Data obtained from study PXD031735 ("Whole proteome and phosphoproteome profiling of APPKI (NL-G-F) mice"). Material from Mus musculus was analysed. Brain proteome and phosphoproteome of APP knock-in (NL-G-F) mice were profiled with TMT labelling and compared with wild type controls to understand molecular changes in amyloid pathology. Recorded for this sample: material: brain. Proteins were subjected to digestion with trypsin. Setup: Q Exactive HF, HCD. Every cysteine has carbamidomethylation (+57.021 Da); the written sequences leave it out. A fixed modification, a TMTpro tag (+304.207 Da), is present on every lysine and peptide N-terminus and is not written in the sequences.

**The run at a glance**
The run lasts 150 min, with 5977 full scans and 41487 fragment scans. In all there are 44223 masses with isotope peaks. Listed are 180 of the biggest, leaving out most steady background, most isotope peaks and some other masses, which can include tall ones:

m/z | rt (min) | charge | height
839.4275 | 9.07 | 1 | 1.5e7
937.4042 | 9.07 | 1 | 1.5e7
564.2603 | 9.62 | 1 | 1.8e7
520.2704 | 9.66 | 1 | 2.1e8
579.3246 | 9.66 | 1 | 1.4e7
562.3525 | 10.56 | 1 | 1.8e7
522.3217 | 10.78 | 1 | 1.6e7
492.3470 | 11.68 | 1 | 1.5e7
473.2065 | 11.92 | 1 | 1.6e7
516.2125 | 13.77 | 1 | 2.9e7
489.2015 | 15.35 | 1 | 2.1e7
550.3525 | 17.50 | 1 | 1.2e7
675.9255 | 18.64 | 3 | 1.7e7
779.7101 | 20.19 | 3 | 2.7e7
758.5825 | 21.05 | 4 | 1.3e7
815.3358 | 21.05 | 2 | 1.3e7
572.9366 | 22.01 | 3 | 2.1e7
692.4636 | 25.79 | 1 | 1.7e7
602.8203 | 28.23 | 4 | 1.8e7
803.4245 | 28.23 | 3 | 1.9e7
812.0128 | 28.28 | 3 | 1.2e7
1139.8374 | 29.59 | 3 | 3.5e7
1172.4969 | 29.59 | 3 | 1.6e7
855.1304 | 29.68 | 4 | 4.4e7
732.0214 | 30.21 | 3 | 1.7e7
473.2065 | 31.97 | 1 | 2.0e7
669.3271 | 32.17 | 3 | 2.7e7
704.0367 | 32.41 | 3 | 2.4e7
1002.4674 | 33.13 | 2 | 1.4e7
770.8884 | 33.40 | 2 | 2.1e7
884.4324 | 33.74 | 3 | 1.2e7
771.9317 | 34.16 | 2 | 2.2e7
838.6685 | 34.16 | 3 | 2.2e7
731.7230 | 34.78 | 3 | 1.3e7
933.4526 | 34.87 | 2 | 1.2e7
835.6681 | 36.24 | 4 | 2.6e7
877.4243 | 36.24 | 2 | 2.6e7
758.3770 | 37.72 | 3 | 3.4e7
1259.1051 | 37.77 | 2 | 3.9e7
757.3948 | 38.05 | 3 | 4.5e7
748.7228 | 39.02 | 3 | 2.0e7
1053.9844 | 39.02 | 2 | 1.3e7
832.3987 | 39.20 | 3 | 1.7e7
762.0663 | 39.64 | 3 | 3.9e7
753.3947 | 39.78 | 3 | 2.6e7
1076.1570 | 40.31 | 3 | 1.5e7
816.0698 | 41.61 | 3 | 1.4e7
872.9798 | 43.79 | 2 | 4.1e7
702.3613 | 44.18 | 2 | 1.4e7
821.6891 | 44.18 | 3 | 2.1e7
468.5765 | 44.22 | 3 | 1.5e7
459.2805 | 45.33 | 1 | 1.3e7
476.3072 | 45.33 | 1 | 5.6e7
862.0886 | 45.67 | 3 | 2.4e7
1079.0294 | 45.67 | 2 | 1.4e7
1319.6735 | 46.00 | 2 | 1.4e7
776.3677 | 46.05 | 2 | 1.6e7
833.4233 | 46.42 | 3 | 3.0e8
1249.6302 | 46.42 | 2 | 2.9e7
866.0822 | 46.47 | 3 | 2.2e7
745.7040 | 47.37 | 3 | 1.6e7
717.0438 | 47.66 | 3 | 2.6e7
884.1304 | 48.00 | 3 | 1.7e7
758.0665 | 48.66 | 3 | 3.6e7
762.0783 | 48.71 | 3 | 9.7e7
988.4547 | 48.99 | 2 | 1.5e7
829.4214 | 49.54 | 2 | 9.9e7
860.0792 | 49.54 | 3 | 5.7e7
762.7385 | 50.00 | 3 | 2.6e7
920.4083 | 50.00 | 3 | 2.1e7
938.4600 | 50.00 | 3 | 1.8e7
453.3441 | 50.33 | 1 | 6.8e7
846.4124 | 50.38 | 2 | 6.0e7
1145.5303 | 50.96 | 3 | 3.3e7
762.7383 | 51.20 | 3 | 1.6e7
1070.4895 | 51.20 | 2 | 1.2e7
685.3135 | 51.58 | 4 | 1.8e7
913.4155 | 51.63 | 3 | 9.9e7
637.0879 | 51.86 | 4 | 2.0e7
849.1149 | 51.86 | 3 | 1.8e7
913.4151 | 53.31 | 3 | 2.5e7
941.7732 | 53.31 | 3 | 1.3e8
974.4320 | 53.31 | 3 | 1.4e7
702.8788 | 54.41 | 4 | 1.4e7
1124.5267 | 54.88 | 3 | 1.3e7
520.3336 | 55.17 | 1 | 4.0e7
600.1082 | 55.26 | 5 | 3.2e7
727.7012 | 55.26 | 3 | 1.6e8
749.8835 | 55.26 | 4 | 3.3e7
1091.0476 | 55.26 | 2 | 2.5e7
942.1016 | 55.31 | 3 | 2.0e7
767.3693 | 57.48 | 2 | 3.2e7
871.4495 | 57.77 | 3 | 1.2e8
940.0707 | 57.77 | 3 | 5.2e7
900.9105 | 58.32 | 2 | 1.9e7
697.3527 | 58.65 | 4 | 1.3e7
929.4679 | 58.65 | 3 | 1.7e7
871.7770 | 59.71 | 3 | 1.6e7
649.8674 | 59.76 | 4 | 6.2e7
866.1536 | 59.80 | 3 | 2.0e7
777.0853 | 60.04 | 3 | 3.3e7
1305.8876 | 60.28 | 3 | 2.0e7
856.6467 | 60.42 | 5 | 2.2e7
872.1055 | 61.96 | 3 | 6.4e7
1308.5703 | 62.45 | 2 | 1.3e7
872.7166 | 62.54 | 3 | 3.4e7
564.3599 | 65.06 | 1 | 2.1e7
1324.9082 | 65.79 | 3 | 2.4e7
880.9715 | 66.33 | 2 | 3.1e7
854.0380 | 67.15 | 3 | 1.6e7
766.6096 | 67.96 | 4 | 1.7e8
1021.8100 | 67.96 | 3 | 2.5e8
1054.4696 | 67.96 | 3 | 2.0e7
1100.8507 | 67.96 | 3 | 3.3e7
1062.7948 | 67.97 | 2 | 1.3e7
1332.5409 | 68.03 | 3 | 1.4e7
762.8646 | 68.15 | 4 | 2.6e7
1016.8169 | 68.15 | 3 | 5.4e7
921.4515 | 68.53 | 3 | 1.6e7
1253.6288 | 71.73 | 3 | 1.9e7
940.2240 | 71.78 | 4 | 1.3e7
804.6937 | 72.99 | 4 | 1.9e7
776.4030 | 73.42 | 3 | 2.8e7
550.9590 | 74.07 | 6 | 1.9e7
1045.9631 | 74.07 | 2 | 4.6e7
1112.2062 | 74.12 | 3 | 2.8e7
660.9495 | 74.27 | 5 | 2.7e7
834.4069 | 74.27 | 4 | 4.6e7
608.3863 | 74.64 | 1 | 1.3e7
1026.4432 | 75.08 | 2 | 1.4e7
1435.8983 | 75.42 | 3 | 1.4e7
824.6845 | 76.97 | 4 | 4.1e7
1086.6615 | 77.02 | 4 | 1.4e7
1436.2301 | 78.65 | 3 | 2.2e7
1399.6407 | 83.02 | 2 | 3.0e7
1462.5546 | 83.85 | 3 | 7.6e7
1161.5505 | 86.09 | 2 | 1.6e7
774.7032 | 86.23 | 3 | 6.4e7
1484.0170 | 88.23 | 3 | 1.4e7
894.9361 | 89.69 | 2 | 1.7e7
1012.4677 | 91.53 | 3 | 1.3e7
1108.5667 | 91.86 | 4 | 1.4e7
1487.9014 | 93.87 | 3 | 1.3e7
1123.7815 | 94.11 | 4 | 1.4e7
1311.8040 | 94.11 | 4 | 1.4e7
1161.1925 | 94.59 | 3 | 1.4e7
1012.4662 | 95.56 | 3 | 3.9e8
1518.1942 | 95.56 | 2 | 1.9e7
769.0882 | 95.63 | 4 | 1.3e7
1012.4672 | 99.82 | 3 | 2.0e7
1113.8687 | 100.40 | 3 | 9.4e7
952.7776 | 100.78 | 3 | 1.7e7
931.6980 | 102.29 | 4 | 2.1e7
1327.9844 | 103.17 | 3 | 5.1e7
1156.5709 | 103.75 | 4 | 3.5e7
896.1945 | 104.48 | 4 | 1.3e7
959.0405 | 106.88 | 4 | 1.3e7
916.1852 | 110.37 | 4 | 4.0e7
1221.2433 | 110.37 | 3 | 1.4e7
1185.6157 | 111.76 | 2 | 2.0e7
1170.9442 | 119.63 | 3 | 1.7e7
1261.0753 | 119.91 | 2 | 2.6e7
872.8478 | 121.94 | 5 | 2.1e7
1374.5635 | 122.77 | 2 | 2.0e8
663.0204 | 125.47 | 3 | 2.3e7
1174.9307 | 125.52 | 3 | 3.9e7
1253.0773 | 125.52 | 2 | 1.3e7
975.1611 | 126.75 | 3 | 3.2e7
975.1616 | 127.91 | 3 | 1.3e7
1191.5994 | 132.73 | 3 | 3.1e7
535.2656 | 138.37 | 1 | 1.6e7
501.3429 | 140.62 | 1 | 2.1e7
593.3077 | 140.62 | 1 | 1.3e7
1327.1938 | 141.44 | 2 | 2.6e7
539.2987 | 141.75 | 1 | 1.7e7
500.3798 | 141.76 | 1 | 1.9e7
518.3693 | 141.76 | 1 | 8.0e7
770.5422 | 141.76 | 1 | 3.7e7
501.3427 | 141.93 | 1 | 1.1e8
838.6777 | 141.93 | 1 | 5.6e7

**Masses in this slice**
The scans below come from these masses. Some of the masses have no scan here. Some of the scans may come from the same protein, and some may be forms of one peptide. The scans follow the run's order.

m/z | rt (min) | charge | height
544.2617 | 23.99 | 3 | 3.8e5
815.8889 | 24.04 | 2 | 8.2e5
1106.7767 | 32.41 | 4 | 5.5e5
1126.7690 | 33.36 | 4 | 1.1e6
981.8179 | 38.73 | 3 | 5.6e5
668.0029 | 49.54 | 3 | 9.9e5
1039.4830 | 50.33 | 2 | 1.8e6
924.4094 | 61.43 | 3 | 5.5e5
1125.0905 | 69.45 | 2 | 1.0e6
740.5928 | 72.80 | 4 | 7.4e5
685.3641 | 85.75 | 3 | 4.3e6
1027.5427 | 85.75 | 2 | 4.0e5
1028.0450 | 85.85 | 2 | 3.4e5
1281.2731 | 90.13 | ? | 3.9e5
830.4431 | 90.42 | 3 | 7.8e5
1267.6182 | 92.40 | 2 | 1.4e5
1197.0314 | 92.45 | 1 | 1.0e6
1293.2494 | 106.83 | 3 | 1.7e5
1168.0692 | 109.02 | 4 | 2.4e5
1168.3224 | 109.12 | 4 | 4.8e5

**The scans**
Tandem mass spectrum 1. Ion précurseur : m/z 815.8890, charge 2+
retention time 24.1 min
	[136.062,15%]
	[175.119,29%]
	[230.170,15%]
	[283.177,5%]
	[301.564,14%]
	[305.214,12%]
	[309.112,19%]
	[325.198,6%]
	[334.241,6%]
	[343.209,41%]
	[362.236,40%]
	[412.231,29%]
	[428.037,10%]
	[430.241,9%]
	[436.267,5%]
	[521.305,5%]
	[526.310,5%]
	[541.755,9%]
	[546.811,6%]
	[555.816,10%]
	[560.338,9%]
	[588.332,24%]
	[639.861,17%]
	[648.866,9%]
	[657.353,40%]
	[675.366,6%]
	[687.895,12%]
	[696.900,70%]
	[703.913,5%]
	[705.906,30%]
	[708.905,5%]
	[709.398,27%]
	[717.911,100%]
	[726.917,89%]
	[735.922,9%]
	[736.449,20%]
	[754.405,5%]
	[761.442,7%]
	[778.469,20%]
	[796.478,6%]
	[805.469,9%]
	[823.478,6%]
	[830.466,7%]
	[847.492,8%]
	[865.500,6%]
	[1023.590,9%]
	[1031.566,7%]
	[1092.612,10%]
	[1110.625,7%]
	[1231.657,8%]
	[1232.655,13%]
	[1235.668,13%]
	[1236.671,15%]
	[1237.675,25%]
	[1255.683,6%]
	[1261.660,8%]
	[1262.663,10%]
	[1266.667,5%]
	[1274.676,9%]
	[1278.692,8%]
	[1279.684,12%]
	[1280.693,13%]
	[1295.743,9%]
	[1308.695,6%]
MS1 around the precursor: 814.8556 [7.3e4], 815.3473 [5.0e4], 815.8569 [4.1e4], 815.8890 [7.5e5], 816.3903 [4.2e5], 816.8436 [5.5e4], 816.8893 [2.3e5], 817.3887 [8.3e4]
First choice: GPES(ph)PLRS(ph)PAR, near certain, 99%
From: Junction-mediating and -regulatory protein (Jmy, Q9QXM1)
Annotation: 175.119 = y1, 305.214 = intact tag, 325.198 = y3-H2O, 334.241 = a1, 343.209 = y3, 362.236 = b1, 412.231 = y4-H3PO4, 560.338 = a3, 588.332 = b3, 657.353 = b4-H3PO4, 754.405 = b5-H3PO4, 778.469 = y7-H3PO4, 1023.590 = b7-H3PO4

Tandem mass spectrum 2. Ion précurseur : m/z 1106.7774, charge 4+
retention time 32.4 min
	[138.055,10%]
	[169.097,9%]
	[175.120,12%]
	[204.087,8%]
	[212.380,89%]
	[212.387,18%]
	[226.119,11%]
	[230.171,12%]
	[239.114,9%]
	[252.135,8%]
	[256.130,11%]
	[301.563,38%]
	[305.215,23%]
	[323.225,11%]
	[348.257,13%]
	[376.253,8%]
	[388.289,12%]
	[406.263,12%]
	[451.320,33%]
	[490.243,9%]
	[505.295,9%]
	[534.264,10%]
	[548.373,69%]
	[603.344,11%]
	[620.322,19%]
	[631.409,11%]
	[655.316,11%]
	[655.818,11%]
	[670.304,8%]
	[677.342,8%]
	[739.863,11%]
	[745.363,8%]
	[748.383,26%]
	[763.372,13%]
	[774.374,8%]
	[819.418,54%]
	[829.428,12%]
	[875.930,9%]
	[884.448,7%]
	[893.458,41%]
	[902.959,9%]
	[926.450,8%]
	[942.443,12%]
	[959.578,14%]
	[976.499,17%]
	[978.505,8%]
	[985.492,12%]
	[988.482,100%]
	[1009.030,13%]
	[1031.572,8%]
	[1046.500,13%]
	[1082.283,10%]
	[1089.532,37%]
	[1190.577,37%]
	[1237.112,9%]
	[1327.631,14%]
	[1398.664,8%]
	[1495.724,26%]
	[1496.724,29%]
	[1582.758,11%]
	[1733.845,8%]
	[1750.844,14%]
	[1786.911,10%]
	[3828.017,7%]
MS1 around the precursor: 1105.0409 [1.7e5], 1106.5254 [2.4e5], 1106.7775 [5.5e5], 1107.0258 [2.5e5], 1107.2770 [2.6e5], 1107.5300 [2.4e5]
First choice: TQS(ph)EESRPQSLQQPATSTTETPASPAHTTPQTQNTSGR selected as M+2, likely, 75% or TQSEES(ph)RPQSLQQPATSTTETPASPAHTTPQTQNTSGR selected as M+2, long shot, 5% or T(ph)QSEESRPQSLQQPATSTTETPASPAHTTPQTQNTSGR selected as M+2, long shot, 5%
From: Cyclic AMP-dependent transcription factor ATF-2 (Atf2, P16951)
Annotation under the best match: 175.120 = y1, 256.130 = int. PAS, 305.215 = intact tag, 406.263 = b1, 534.264 = y5, 603.344 = b3-H3PO4, 655.316 = y12-H2O++, 655.818 = y12-NH3++, 739.863 = y14-NH3++, 745.363 = y7-H2O, 763.372 = y7, 829.428 = b12-H3PO4++, 875.930 = y17++, 893.458 = b13-H3PO4++, 926.450 = y18++, 942.443 = b13++, 988.482 = y9, 1089.532 = y10, 1190.577 = y11, 1237.112 = b20-H3PO4++, 1327.631 = y12, 1398.664 = y13, 1495.724 = y14, 1496.724 = y14 13C, 1582.758 = y15, 1750.844 = y17

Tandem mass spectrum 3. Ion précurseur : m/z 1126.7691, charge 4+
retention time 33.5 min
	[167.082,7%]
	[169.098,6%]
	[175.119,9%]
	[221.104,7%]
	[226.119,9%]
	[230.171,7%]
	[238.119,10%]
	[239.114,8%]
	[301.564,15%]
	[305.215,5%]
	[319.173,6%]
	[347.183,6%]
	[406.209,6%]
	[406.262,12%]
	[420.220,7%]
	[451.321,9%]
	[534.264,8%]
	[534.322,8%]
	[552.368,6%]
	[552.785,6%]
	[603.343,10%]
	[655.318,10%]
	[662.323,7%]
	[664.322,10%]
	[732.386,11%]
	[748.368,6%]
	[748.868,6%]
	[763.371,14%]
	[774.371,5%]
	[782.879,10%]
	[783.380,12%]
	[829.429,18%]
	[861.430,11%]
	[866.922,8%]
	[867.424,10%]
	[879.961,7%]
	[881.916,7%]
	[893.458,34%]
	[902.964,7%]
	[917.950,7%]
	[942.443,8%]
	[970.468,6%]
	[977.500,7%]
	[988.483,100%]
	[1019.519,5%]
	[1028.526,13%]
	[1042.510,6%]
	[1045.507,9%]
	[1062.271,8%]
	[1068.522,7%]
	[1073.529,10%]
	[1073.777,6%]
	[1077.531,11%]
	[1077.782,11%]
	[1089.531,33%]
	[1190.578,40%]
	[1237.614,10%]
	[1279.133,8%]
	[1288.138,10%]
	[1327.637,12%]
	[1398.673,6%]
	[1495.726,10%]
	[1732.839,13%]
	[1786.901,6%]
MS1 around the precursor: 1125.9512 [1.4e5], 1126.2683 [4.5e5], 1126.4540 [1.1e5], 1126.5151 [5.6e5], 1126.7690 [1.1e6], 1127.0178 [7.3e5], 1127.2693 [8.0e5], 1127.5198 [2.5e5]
First choice: TQS(ph)EESRPQSLQQPATSTTETPAS(ph)PAHTTPQTQNTSGR selected as M+2, very likely, 95%
From: Cyclic AMP-dependent transcription factor ATF-2 (Atf2, P16951)
Annotation: 169.098 = int. PA, 175.119 = y1, 221.104 = int. HT-H2O, 226.119 = int. PQ, 239.114 = int. HT, 305.215 = intact tag, 319.173 = y3, 406.262 = b1, 420.220 = y4, 534.264 = y5, 534.322 = b2, 552.785 = b7-H3PO4++, 603.343 = b3-H3PO4, 655.318 = y12-H2O++, 662.323 = y6, 664.322 = y12++, 732.386 = b4-H3PO4, 748.368 = y14++, 748.868 = y14++ 13C, 763.371 = y7, 782.879 = y15-H3PO4++, 783.380 = y15-H3PO4++ 13C, 829.429 = b12-H3PO4++, 861.430 = b5-H3PO4, 866.922 = y17-H3PO4++, 867.424 = y17-H3PO4++ 13C, 893.458 = b13-H3PO4++, 942.443 = b13++, 970.468 = y9-H2O, 977.500 = b15-H3PO4++, 988.483 = y9, 1089.531 = y10, 1190.578 = y11, 1327.637 = y12, 1398.673 = y13, 1495.726 = y14, 1732.839 = y17-H3PO4

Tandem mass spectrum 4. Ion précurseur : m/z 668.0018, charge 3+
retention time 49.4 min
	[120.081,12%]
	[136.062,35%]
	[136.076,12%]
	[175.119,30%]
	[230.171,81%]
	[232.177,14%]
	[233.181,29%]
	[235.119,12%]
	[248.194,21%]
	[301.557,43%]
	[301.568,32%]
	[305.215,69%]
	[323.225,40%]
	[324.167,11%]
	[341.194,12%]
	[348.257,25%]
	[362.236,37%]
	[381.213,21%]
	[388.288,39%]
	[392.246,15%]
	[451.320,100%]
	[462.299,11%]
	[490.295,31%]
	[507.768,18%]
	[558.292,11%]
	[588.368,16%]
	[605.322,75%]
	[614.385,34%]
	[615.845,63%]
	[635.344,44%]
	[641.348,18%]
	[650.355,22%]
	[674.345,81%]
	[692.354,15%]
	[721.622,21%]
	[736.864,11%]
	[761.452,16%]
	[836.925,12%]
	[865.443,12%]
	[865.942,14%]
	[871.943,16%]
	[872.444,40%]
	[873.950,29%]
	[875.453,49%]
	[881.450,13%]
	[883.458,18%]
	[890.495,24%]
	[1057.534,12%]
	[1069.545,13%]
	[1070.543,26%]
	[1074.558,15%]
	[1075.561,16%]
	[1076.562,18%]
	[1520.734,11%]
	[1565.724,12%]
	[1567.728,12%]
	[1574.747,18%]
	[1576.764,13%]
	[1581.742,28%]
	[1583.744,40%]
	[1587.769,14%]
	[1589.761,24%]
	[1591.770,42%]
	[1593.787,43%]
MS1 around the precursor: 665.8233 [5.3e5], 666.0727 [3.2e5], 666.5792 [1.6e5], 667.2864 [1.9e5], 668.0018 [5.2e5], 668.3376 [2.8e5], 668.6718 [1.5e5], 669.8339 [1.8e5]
First choice: GQDS(ph)PSREFYK, very likely, 90% or GQDSPS(ph)REFYK, long shot, 10%
From: Protocadherin gamma-C5 (Pcdhgc5, Q91XW9)
Annotation under the best match: 120.081 = F immonium, 136.076 = Y immonium, 305.215 = intact tag, 341.194 = int. PSR, 362.236 = b1, 451.320 = y1, 462.299 = a2, 490.295 = b2, 507.768 = b7-H3PO4++, 605.322 = b3, 614.385 = y2, 615.845 = y7++, 635.344 = p-H3PO4+++, 650.355 = y8-H3PO4++, 674.345 = b4-H3PO4, 761.452 = y3, 890.495 = y4

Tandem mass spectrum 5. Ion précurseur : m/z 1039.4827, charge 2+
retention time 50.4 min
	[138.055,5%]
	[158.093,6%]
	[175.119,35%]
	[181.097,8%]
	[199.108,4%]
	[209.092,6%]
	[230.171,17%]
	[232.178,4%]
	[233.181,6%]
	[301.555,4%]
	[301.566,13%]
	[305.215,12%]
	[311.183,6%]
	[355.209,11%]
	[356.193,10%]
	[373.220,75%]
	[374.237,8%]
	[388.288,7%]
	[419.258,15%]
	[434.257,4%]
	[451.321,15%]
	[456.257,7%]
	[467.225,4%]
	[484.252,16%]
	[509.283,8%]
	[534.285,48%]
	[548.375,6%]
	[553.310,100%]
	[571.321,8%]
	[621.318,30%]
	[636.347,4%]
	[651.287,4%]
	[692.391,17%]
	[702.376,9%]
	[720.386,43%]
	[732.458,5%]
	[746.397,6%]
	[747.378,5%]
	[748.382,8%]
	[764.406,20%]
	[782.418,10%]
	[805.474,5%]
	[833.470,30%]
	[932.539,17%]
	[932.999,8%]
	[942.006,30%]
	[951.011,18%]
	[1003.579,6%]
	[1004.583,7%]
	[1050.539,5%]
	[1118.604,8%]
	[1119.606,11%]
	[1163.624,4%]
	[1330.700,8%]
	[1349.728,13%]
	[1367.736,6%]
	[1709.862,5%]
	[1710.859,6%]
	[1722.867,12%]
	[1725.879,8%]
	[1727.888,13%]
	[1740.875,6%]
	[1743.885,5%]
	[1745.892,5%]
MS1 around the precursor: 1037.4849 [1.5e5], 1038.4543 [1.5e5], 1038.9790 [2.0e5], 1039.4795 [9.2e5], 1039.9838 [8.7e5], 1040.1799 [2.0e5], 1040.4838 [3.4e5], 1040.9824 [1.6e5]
First choice: NDSVIVADQT(ph)PT(ph)PTR, near certain, 99%
From: Cyclic AMP-dependent transcription factor ATF-2 (Atf2, P16951)
Annotation: 158.093 = y1-NH3, 175.119 = y1, 181.097 = int. PT-H2O, 199.108 = int. PT, 305.215 = intact tag, 355.209 = y3-H2O, 356.193 = y3-NH3, 373.220 = y3, 419.258 = b1, 456.257 = y4-H3PO4, 534.285 = b2, 553.310 = y5-H3PO4, 621.318 = b3, 651.287 = y5, 692.391 = a4, 702.376 = b4-H2O, 720.386 = b4, 805.474 = a5, 833.470 = b5, 932.539 = b6, 1003.579 = b7, 1004.583 = b7 13C, 1118.604 = b8, 1119.606 = b8 13C

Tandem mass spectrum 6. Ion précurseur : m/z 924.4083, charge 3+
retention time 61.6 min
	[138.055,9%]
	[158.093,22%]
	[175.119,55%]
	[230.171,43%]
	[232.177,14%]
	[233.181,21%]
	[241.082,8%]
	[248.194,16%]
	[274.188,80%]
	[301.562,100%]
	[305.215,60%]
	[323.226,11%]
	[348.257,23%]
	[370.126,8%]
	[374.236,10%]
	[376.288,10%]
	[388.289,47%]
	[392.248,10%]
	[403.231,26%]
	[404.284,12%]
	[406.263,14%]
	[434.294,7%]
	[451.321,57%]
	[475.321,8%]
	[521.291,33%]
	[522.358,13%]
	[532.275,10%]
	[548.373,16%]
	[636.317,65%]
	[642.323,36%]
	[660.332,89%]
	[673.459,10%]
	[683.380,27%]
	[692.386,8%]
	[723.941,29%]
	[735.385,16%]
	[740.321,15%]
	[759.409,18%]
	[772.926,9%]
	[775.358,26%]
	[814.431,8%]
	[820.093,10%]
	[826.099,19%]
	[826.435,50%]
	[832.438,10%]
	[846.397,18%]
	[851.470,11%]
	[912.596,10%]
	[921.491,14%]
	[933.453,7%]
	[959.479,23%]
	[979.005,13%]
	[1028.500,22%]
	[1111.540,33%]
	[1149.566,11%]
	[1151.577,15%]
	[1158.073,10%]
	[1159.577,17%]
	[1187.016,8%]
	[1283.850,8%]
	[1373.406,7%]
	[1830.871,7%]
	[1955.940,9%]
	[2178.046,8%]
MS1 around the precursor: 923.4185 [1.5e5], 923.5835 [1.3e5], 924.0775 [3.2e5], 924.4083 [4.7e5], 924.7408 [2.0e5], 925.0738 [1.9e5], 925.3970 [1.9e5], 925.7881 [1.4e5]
First choice: unidentified

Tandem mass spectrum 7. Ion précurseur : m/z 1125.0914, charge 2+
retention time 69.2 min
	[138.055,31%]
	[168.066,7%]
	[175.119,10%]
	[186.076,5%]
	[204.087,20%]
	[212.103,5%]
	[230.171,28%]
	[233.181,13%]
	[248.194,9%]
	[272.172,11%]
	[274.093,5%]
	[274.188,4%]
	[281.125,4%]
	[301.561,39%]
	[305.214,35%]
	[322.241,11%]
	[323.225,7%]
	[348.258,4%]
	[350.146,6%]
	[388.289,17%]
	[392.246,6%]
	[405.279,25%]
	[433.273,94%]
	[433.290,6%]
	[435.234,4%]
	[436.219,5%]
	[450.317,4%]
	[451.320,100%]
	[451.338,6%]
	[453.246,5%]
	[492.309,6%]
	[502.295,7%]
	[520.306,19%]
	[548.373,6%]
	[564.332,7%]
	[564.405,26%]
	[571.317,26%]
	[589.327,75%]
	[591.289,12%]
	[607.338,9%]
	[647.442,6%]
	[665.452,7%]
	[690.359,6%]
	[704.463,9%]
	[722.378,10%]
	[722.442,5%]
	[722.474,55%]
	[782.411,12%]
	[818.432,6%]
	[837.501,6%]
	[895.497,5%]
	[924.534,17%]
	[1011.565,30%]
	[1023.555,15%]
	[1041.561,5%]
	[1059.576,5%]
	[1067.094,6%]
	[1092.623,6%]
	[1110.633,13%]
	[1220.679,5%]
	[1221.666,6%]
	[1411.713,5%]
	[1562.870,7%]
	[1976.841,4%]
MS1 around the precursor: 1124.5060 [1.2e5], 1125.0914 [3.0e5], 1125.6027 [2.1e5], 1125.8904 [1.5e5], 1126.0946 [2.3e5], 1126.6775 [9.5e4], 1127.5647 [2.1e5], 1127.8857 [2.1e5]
First choice: QSS(ph)PNLQVSSDGTLK, very likely, 95%
From: Protocadherin gamma-C5 (Pcdhgc5, Q91XW9)
Annotation: 212.103 = int. PN, 305.214 = intact tag, 405.279 = a1, 433.273 = b1, 451.320 = y1, 453.246 = int. PNLQ, 492.309 = a2, 502.295 = b2-H2O, 520.306 = b2, 564.405 = y2, 589.327 = b3-H3PO4, 647.442 = y3-H2O, 665.452 = y3, 704.463 = y4-H2O, 722.474 = y4, 837.501 = y5, 924.534 = y6, 1011.565 = y7, 1041.561 = b7-H3PO4, 1092.623 = y8-H2O, 1110.633 = y8, 1220.679 = y9-H2O, 1221.666 = y9-NH3, 1562.870 = y12

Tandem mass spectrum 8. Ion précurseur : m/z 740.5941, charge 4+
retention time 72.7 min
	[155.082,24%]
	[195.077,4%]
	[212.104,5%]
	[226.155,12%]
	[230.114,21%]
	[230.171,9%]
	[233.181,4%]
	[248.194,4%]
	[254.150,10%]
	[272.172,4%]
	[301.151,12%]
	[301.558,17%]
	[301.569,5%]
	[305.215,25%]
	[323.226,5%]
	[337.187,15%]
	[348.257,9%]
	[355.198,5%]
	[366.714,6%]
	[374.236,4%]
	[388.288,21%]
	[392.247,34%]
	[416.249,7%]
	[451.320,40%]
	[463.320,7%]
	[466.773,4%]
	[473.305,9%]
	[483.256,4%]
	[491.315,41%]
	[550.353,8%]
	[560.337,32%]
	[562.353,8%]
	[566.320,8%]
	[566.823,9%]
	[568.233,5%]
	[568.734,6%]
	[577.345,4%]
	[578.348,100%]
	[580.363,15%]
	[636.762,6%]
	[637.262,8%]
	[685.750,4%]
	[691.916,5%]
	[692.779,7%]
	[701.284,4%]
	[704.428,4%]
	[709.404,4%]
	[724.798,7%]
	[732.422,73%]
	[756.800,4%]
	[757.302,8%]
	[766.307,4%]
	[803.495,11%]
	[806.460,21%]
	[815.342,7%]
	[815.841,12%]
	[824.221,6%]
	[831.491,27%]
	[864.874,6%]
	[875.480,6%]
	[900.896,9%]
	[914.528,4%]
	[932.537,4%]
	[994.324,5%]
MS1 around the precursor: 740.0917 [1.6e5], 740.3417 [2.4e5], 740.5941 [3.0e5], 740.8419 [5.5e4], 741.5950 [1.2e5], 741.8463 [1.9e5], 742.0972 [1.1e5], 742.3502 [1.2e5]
First choice: unidentified

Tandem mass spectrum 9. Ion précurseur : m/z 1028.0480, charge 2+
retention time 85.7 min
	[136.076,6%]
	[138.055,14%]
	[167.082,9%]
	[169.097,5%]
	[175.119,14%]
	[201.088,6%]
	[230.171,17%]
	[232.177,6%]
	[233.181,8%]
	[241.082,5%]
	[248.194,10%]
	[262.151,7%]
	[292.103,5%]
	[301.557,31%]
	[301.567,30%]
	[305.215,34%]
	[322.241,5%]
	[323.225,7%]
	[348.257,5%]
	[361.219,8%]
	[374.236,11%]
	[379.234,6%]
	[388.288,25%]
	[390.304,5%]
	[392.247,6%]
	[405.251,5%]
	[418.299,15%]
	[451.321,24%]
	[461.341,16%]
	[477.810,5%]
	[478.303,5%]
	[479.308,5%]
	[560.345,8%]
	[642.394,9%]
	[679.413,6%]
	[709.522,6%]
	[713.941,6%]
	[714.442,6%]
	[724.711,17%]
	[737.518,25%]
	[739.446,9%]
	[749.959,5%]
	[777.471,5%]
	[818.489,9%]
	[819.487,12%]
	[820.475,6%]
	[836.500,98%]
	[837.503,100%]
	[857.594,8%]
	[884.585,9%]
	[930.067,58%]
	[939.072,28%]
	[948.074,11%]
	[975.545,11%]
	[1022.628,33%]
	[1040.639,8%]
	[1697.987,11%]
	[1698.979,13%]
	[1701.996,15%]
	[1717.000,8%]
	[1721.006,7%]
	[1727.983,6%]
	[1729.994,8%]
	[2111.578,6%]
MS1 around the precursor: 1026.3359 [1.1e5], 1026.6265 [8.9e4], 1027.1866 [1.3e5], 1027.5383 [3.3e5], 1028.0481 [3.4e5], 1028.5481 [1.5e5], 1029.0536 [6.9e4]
First choice: KFS(ph)S(ph)PPPLAVSR selected as M+1, near certain, 99%
From: Ras-specific guanine nucleotide-releasing factor 2 (Rasgrf2, P70392)
Annotation: 175.119 = y1, 262.151 = y2, 305.215 = intact tag, 361.219 = y3, 379.234 = int. PPLA, 405.251 = int. PPPL, 478.303 = int. PPLAV, 642.394 = y6, 709.522 = a1, 737.518 = b1, 739.446 = y7, 818.489 = y8-H2O, 819.487 = y8-H2O 13C, 836.500 = y8, 837.503 = y8 13C, 884.585 = b2

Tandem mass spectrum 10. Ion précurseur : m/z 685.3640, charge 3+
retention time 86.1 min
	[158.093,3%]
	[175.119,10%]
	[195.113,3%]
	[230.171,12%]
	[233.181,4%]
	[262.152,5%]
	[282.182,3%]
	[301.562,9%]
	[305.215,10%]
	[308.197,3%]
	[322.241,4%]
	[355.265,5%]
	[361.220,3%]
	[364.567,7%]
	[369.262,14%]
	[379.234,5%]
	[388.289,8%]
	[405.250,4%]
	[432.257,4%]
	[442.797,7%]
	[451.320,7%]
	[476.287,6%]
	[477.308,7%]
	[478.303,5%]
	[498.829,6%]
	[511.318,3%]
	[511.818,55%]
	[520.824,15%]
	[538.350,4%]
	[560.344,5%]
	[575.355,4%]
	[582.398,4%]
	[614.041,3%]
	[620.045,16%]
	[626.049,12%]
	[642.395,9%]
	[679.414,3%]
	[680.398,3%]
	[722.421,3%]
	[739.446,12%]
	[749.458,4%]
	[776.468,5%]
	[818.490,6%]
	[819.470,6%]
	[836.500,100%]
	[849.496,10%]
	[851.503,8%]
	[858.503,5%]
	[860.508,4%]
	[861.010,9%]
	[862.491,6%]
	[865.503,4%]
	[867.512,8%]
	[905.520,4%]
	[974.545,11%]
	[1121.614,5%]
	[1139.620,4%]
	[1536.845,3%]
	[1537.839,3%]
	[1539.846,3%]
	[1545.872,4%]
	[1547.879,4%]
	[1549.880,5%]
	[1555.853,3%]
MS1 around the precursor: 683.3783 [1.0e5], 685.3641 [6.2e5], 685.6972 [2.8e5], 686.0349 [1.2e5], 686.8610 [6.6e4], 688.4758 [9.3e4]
First choice: KFS(ph)S(ph)PPPLAVSR, near certain, 99%
From: Ras-specific guanine nucleotide-releasing factor 2 (Rasgrf2, P70392)
Annotation: 158.093 = y1-NH3, 175.119 = y1, 262.152 = y2, 282.182 = int. PLA, 305.215 = intact tag, 308.197 = int. PPL, 361.220 = y3, 369.262 = b1++, 379.234 = int. PPLA, 405.250 = int. PPPL, 432.257 = y4, 442.797 = b2++, 476.287 = int. PPPLA, 477.308 = b3-H3PO4++, 478.303 = int. PPLAV, 575.355 = int. PPPLAV, 642.395 = y6, 722.421 = y7-NH3, 739.446 = y7, 818.490 = y8-H2O, 819.470 = y8-NH3, 836.500 = y8, 905.520 = y9-H3PO4

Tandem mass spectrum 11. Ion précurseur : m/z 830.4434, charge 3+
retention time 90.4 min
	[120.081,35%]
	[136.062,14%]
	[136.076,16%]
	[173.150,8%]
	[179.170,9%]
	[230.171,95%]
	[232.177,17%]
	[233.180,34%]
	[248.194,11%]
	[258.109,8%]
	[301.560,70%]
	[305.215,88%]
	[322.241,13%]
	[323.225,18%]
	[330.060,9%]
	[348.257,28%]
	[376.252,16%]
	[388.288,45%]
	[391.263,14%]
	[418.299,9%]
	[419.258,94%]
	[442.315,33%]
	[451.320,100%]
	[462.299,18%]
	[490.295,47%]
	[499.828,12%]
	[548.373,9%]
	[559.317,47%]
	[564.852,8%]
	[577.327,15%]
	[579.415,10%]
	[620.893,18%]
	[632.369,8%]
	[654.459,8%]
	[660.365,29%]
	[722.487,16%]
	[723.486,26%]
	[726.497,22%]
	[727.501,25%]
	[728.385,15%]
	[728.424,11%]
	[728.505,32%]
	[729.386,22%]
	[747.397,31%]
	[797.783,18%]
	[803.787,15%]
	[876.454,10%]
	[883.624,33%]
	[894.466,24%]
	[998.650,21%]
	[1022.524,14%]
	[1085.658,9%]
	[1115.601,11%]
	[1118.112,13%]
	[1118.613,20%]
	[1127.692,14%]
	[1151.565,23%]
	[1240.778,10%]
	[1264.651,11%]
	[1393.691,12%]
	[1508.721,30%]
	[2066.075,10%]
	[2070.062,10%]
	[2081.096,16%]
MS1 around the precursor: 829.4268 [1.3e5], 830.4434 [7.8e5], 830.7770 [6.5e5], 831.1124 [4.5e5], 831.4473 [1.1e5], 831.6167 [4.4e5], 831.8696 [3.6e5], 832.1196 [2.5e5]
First choice: NASTS(ph)FQELEDKK, toss-up, 60% or NAST(ph)SFQELEDKK, long shot, 35% or NAS(ph)TSFQELEDKK, long shot, 5%
From: DnaJ homolog subfamily C member 2 (Dnajc2, P54103)
Annotation under the best match: 120.081 = F immonium, 258.109 = int. QE, 305.215 = intact tag, 391.263 = a1, 419.258 = b1, 442.315 = y2++, 451.320 = y1, 462.299 = a2, 490.295 = b2, 499.828 = y3++, 559.317 = b3-H2O, 577.327 = b3, 620.893 = y5++, 660.365 = b4-H2O, 747.397 = b5-H3PO4, 797.783 = p-H3PO4+++, 883.624 = y2, 894.466 = b6-H3PO4, 998.650 = y3, 1022.524 = b7-H3PO4, 1127.692 = y4, 1151.565 = b8-H3PO4, 1240.778 = y5, 1264.651 = b9-H3PO4, 1393.691 = b10-H3PO4, 1508.721 = b11-H3PO4

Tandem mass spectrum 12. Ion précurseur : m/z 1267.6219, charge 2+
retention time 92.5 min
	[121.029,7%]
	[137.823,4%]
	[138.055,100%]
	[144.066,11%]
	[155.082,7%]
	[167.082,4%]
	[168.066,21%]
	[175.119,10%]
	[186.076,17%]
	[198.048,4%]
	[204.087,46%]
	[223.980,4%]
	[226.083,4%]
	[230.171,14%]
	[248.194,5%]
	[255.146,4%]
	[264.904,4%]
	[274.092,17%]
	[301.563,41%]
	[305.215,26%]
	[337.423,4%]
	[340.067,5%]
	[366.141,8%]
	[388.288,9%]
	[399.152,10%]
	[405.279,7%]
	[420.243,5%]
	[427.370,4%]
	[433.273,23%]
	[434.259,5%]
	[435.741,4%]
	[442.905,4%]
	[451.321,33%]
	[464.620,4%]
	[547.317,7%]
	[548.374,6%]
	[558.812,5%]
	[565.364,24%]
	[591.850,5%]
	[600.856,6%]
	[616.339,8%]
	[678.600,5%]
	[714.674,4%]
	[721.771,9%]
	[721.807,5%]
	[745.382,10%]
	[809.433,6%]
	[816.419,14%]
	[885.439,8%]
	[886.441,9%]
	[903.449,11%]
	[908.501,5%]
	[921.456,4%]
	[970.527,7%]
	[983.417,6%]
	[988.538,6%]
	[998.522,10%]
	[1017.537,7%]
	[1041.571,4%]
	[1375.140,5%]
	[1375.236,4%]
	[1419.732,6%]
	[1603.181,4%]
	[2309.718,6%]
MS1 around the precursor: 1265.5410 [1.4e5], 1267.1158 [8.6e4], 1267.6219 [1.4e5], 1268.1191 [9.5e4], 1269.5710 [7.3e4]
First choice: QNS(ph)EASLPGEDIVEDNK selected as M+1, near certain, 99%
From: a variant or close relative of Isoform 12 of Potassium voltage-gated channel subfamily KQT member 2 (Kcnq2, Q9Z351-12)
Annotation: 305.215 = intact tag, 399.152 = int. PGED, 405.279 = a1, 433.273 = b1, 451.321 = y1, 547.317 = b2, 565.364 = y2, 616.339 = b3-H3PO4, 745.382 = b4-H3PO4, 809.433 = y4, 816.419 = b5-H3PO4, 903.449 = b6-H3PO4, 908.501 = y5, 983.417 = b6-H2O, 1419.732 = y10

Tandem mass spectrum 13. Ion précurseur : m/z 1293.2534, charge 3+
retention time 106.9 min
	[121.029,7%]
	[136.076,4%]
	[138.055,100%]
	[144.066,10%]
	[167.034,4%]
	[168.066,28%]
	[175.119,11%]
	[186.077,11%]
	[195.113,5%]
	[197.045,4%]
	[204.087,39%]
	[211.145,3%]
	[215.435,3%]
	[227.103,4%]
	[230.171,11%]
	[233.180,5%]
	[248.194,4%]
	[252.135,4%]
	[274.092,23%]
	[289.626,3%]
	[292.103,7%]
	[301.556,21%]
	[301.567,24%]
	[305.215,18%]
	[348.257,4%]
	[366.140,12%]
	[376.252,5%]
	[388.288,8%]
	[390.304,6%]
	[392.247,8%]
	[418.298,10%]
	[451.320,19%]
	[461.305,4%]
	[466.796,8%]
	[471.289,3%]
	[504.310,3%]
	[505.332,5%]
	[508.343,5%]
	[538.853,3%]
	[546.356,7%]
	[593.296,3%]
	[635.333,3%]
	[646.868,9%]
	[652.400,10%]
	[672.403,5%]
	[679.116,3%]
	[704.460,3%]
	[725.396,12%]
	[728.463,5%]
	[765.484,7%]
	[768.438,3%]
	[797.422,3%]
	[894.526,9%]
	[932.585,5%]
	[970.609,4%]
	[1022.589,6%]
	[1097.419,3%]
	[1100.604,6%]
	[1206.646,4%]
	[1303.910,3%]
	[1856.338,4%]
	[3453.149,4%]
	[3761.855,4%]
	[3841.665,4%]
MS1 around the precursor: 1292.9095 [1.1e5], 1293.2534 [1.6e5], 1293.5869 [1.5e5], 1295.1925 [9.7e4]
First choice: SLFLEQS(ph)SAGQYTNSDEEDGYAS(ph)PEVKR selected as M+2, long shot, 20% or SLFLEQSS(ph)AGQYTNSDEEDGYAS(ph)PEVKR selected as M+2, long shot, 20% or SLFLEQSSAGQY(ph)TNSDEEDGYAS(ph)PEVKR selected as M+2, long shot, 15% or SLFLEQSSAGQYTNS(ph)DEEDGYAS(ph)PEVKR selected as M+2, long shot, 10%
From: RIMS-binding protein 2 (Rimbp2, Q80U40), if the peptide is right
Annotation under the best match: 136.076 = Y immonium, 175.119 = y1, 305.215 = intact tag, 392.247 = b1, 466.796 = y5++, 505.332 = b2, 646.868 = y9-H3PO4++, 652.400 = b3, 765.484 = b4, 894.526 = b5, 932.585 = y5, 1022.589 = b6

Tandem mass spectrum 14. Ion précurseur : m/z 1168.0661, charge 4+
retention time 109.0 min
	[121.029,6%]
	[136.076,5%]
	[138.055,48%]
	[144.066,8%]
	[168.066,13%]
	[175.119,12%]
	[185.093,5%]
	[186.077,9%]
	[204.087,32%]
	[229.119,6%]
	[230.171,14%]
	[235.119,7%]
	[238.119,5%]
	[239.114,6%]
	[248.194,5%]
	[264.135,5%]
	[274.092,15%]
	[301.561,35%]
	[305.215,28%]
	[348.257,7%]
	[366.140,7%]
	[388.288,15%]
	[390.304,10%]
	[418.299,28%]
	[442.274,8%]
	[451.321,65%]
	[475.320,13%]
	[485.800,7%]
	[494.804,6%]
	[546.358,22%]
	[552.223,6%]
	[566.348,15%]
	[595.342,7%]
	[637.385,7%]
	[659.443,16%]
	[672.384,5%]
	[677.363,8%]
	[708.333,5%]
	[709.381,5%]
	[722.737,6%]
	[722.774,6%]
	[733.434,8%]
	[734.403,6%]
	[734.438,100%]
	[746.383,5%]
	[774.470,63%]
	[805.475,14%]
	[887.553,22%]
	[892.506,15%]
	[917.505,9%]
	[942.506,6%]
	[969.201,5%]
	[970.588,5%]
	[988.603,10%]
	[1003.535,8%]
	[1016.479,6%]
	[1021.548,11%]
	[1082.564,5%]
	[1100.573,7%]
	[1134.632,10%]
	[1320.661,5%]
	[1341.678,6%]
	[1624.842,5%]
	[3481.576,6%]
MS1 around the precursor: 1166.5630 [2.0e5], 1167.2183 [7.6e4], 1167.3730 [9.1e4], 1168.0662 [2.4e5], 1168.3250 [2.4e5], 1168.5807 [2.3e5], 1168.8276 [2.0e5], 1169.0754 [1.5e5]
First choice: IGALDLTNSSSSSSPTTTTHS(ph)PAAS(ph)PPPHTAVLESAPADK, long shot, 30%
From: Ras-specific guanine nucleotide-releasing factor 2 (Rasgrf2, P70392), if the peptide is right
Annotation: 185.093 = int. SP, 229.119 = int. LD, 235.119 = int. PH, 239.114 = int. TH, 305.215 = intact tag, 390.304 = a1, 418.299 = b1, 451.321 = y1, 475.320 = b2, 546.358 = b3, 566.348 = y2, 637.385 = y3, 659.443 = b4, 734.438 = y4, 774.470 = b5, 805.475 = y5, 887.553 = b6, 892.506 = y6, 917.505 = y15++, 970.588 = b7-H2O, 988.603 = b7, 1003.535 = y7-H2O, 1021.548 = y7, 1134.632 = y8, 1624.842 = b14

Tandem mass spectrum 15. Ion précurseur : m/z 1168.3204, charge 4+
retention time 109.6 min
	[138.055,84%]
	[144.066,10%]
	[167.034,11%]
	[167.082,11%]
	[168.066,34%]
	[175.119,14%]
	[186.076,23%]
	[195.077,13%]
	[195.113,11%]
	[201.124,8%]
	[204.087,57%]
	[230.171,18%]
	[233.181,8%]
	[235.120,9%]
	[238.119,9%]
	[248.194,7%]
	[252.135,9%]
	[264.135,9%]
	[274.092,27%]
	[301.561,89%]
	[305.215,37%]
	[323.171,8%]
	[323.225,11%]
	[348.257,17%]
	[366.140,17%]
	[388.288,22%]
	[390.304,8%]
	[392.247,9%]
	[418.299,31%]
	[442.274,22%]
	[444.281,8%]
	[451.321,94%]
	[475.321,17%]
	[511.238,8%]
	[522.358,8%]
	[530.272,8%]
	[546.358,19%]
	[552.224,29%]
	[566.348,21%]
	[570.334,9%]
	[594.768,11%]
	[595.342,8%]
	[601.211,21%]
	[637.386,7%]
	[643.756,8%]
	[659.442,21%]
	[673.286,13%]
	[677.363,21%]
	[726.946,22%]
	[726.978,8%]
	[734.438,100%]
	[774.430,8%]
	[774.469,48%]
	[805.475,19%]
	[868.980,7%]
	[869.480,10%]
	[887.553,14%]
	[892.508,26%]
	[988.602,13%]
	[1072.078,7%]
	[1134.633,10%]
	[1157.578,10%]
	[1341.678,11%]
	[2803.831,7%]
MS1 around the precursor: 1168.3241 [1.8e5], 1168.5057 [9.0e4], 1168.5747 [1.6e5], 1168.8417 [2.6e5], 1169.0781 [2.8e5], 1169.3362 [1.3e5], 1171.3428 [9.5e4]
First choice: IGALDLTNSSSSSS(ph)PTTTTHS(ph)PAASPPPHTAVLESAPADK selected as M+1, long shot, 10% or IGALDLTNSSSSSSPTTTTHS(ph)PAAS(ph)PPPHTAVLESAPADK selected as M+1, long shot, 10% or IGALDLTNSSSSSS(ph)PTTTTHSPAAS(ph)PPPHTAVLESAPADK selected as M+1, long shot, 10%
From: Ras-specific guanine nucleotide-releasing factor 2 (Rasgrf2, P70392), if the peptide is right
Annotation under the best match: 305.215 = intact tag, 390.304 = a1, 418.299 = b1, 451.321 = y1, 475.321 = b2, 530.272 = int. PPPHT, 546.358 = b3, 566.348 = y2, 637.386 = y3, 659.442 = b4, 734.438 = y4, 774.469 = b5, 805.475 = y5, 868.980 = y14++, 869.480 = y14++ 13C, 887.553 = b6, 892.508 = y6, 988.602 = b7, 1072.078 = y19-NH3++, 1134.633 = y8

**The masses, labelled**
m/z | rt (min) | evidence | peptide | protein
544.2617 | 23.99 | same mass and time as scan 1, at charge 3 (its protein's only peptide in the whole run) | GPES(ph)PLRS(ph)PAR | Jmy (rests on one peptide)
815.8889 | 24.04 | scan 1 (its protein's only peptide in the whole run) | GPES(ph)PLRS(ph)PAR | Jmy (rests on one peptide)
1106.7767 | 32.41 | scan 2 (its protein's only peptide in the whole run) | TQS(ph)EESRPQSLQQPATSTTETPASPAHTTPQTQNTSGR selected as M+2 (site uncertain) | Atf2 (rests on one peptide)
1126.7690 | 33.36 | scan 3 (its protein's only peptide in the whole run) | TQS(ph)EESRPQSLQQPATSTTETPAS(ph)PAHTTPQTQNTSGR selected as M+2 | Atf2 (rests on one peptide)
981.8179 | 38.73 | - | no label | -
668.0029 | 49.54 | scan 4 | GQDS(ph)PSREFYK (site uncertain) | Pcdhgc5
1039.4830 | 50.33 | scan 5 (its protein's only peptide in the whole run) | NDSVIVADQT(ph)PT(ph)PTR | Atf2 (rests on one peptide)
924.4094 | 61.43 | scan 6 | no label | -
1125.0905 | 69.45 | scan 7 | QSS(ph)PNLQVSSDGTLK | Pcdhgc5
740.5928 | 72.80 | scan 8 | no label | -
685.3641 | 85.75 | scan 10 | KFS(ph)S(ph)PPPLAVSR | Rasgrf2
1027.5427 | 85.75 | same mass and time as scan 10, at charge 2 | KFS(ph)S(ph)PPPLAVSR | Rasgrf2
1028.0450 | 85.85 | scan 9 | KFS(ph)S(ph)PPPLAVSR selected as M+1 | Rasgrf2
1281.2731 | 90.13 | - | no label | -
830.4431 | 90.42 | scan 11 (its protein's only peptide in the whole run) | NASTS(ph)FQELEDKK (site uncertain) | Dnajc2 (rests on one peptide)
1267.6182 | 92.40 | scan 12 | QNS(ph)EASLPGEDIVEDNK selected as M+1 | a variant or close relative of Kcnq2
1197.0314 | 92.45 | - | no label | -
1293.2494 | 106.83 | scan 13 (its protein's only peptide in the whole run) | SLFLEQS(ph)SAGQYTNSDEEDGYAS(ph)PEVKR selected as M+2 (only a guess) | Rimbp2, if the peptide is right (rests on one peptide)
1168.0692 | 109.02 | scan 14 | IGALDLTNSSSSSSPTTTTHS(ph)PAAS(ph)PPPHTAVLESAPADK (only a guess) | Rasgrf2, if the peptide is right
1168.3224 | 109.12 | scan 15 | IGALDLTNSSSSSS(ph)PTTTTHS(ph)PAASPPPHTAVLESAPADK selected as M+1 (only a guess) | Rasgrf2, if the peptide is right

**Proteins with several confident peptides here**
- Scans 2, 3 and 5: 2 peptides of Cyclic AMP-dependent transcription factor ATF-2 (Atf2, P16951). These scans cover residues 42-56 and 287-324 of its 487 residues.
- Scans 4 and 7: 2 peptides of Protocadherin gamma-C5 (Pcdhgc5, Q91XW9). These scans cover residues 733-758 of its 944 residues.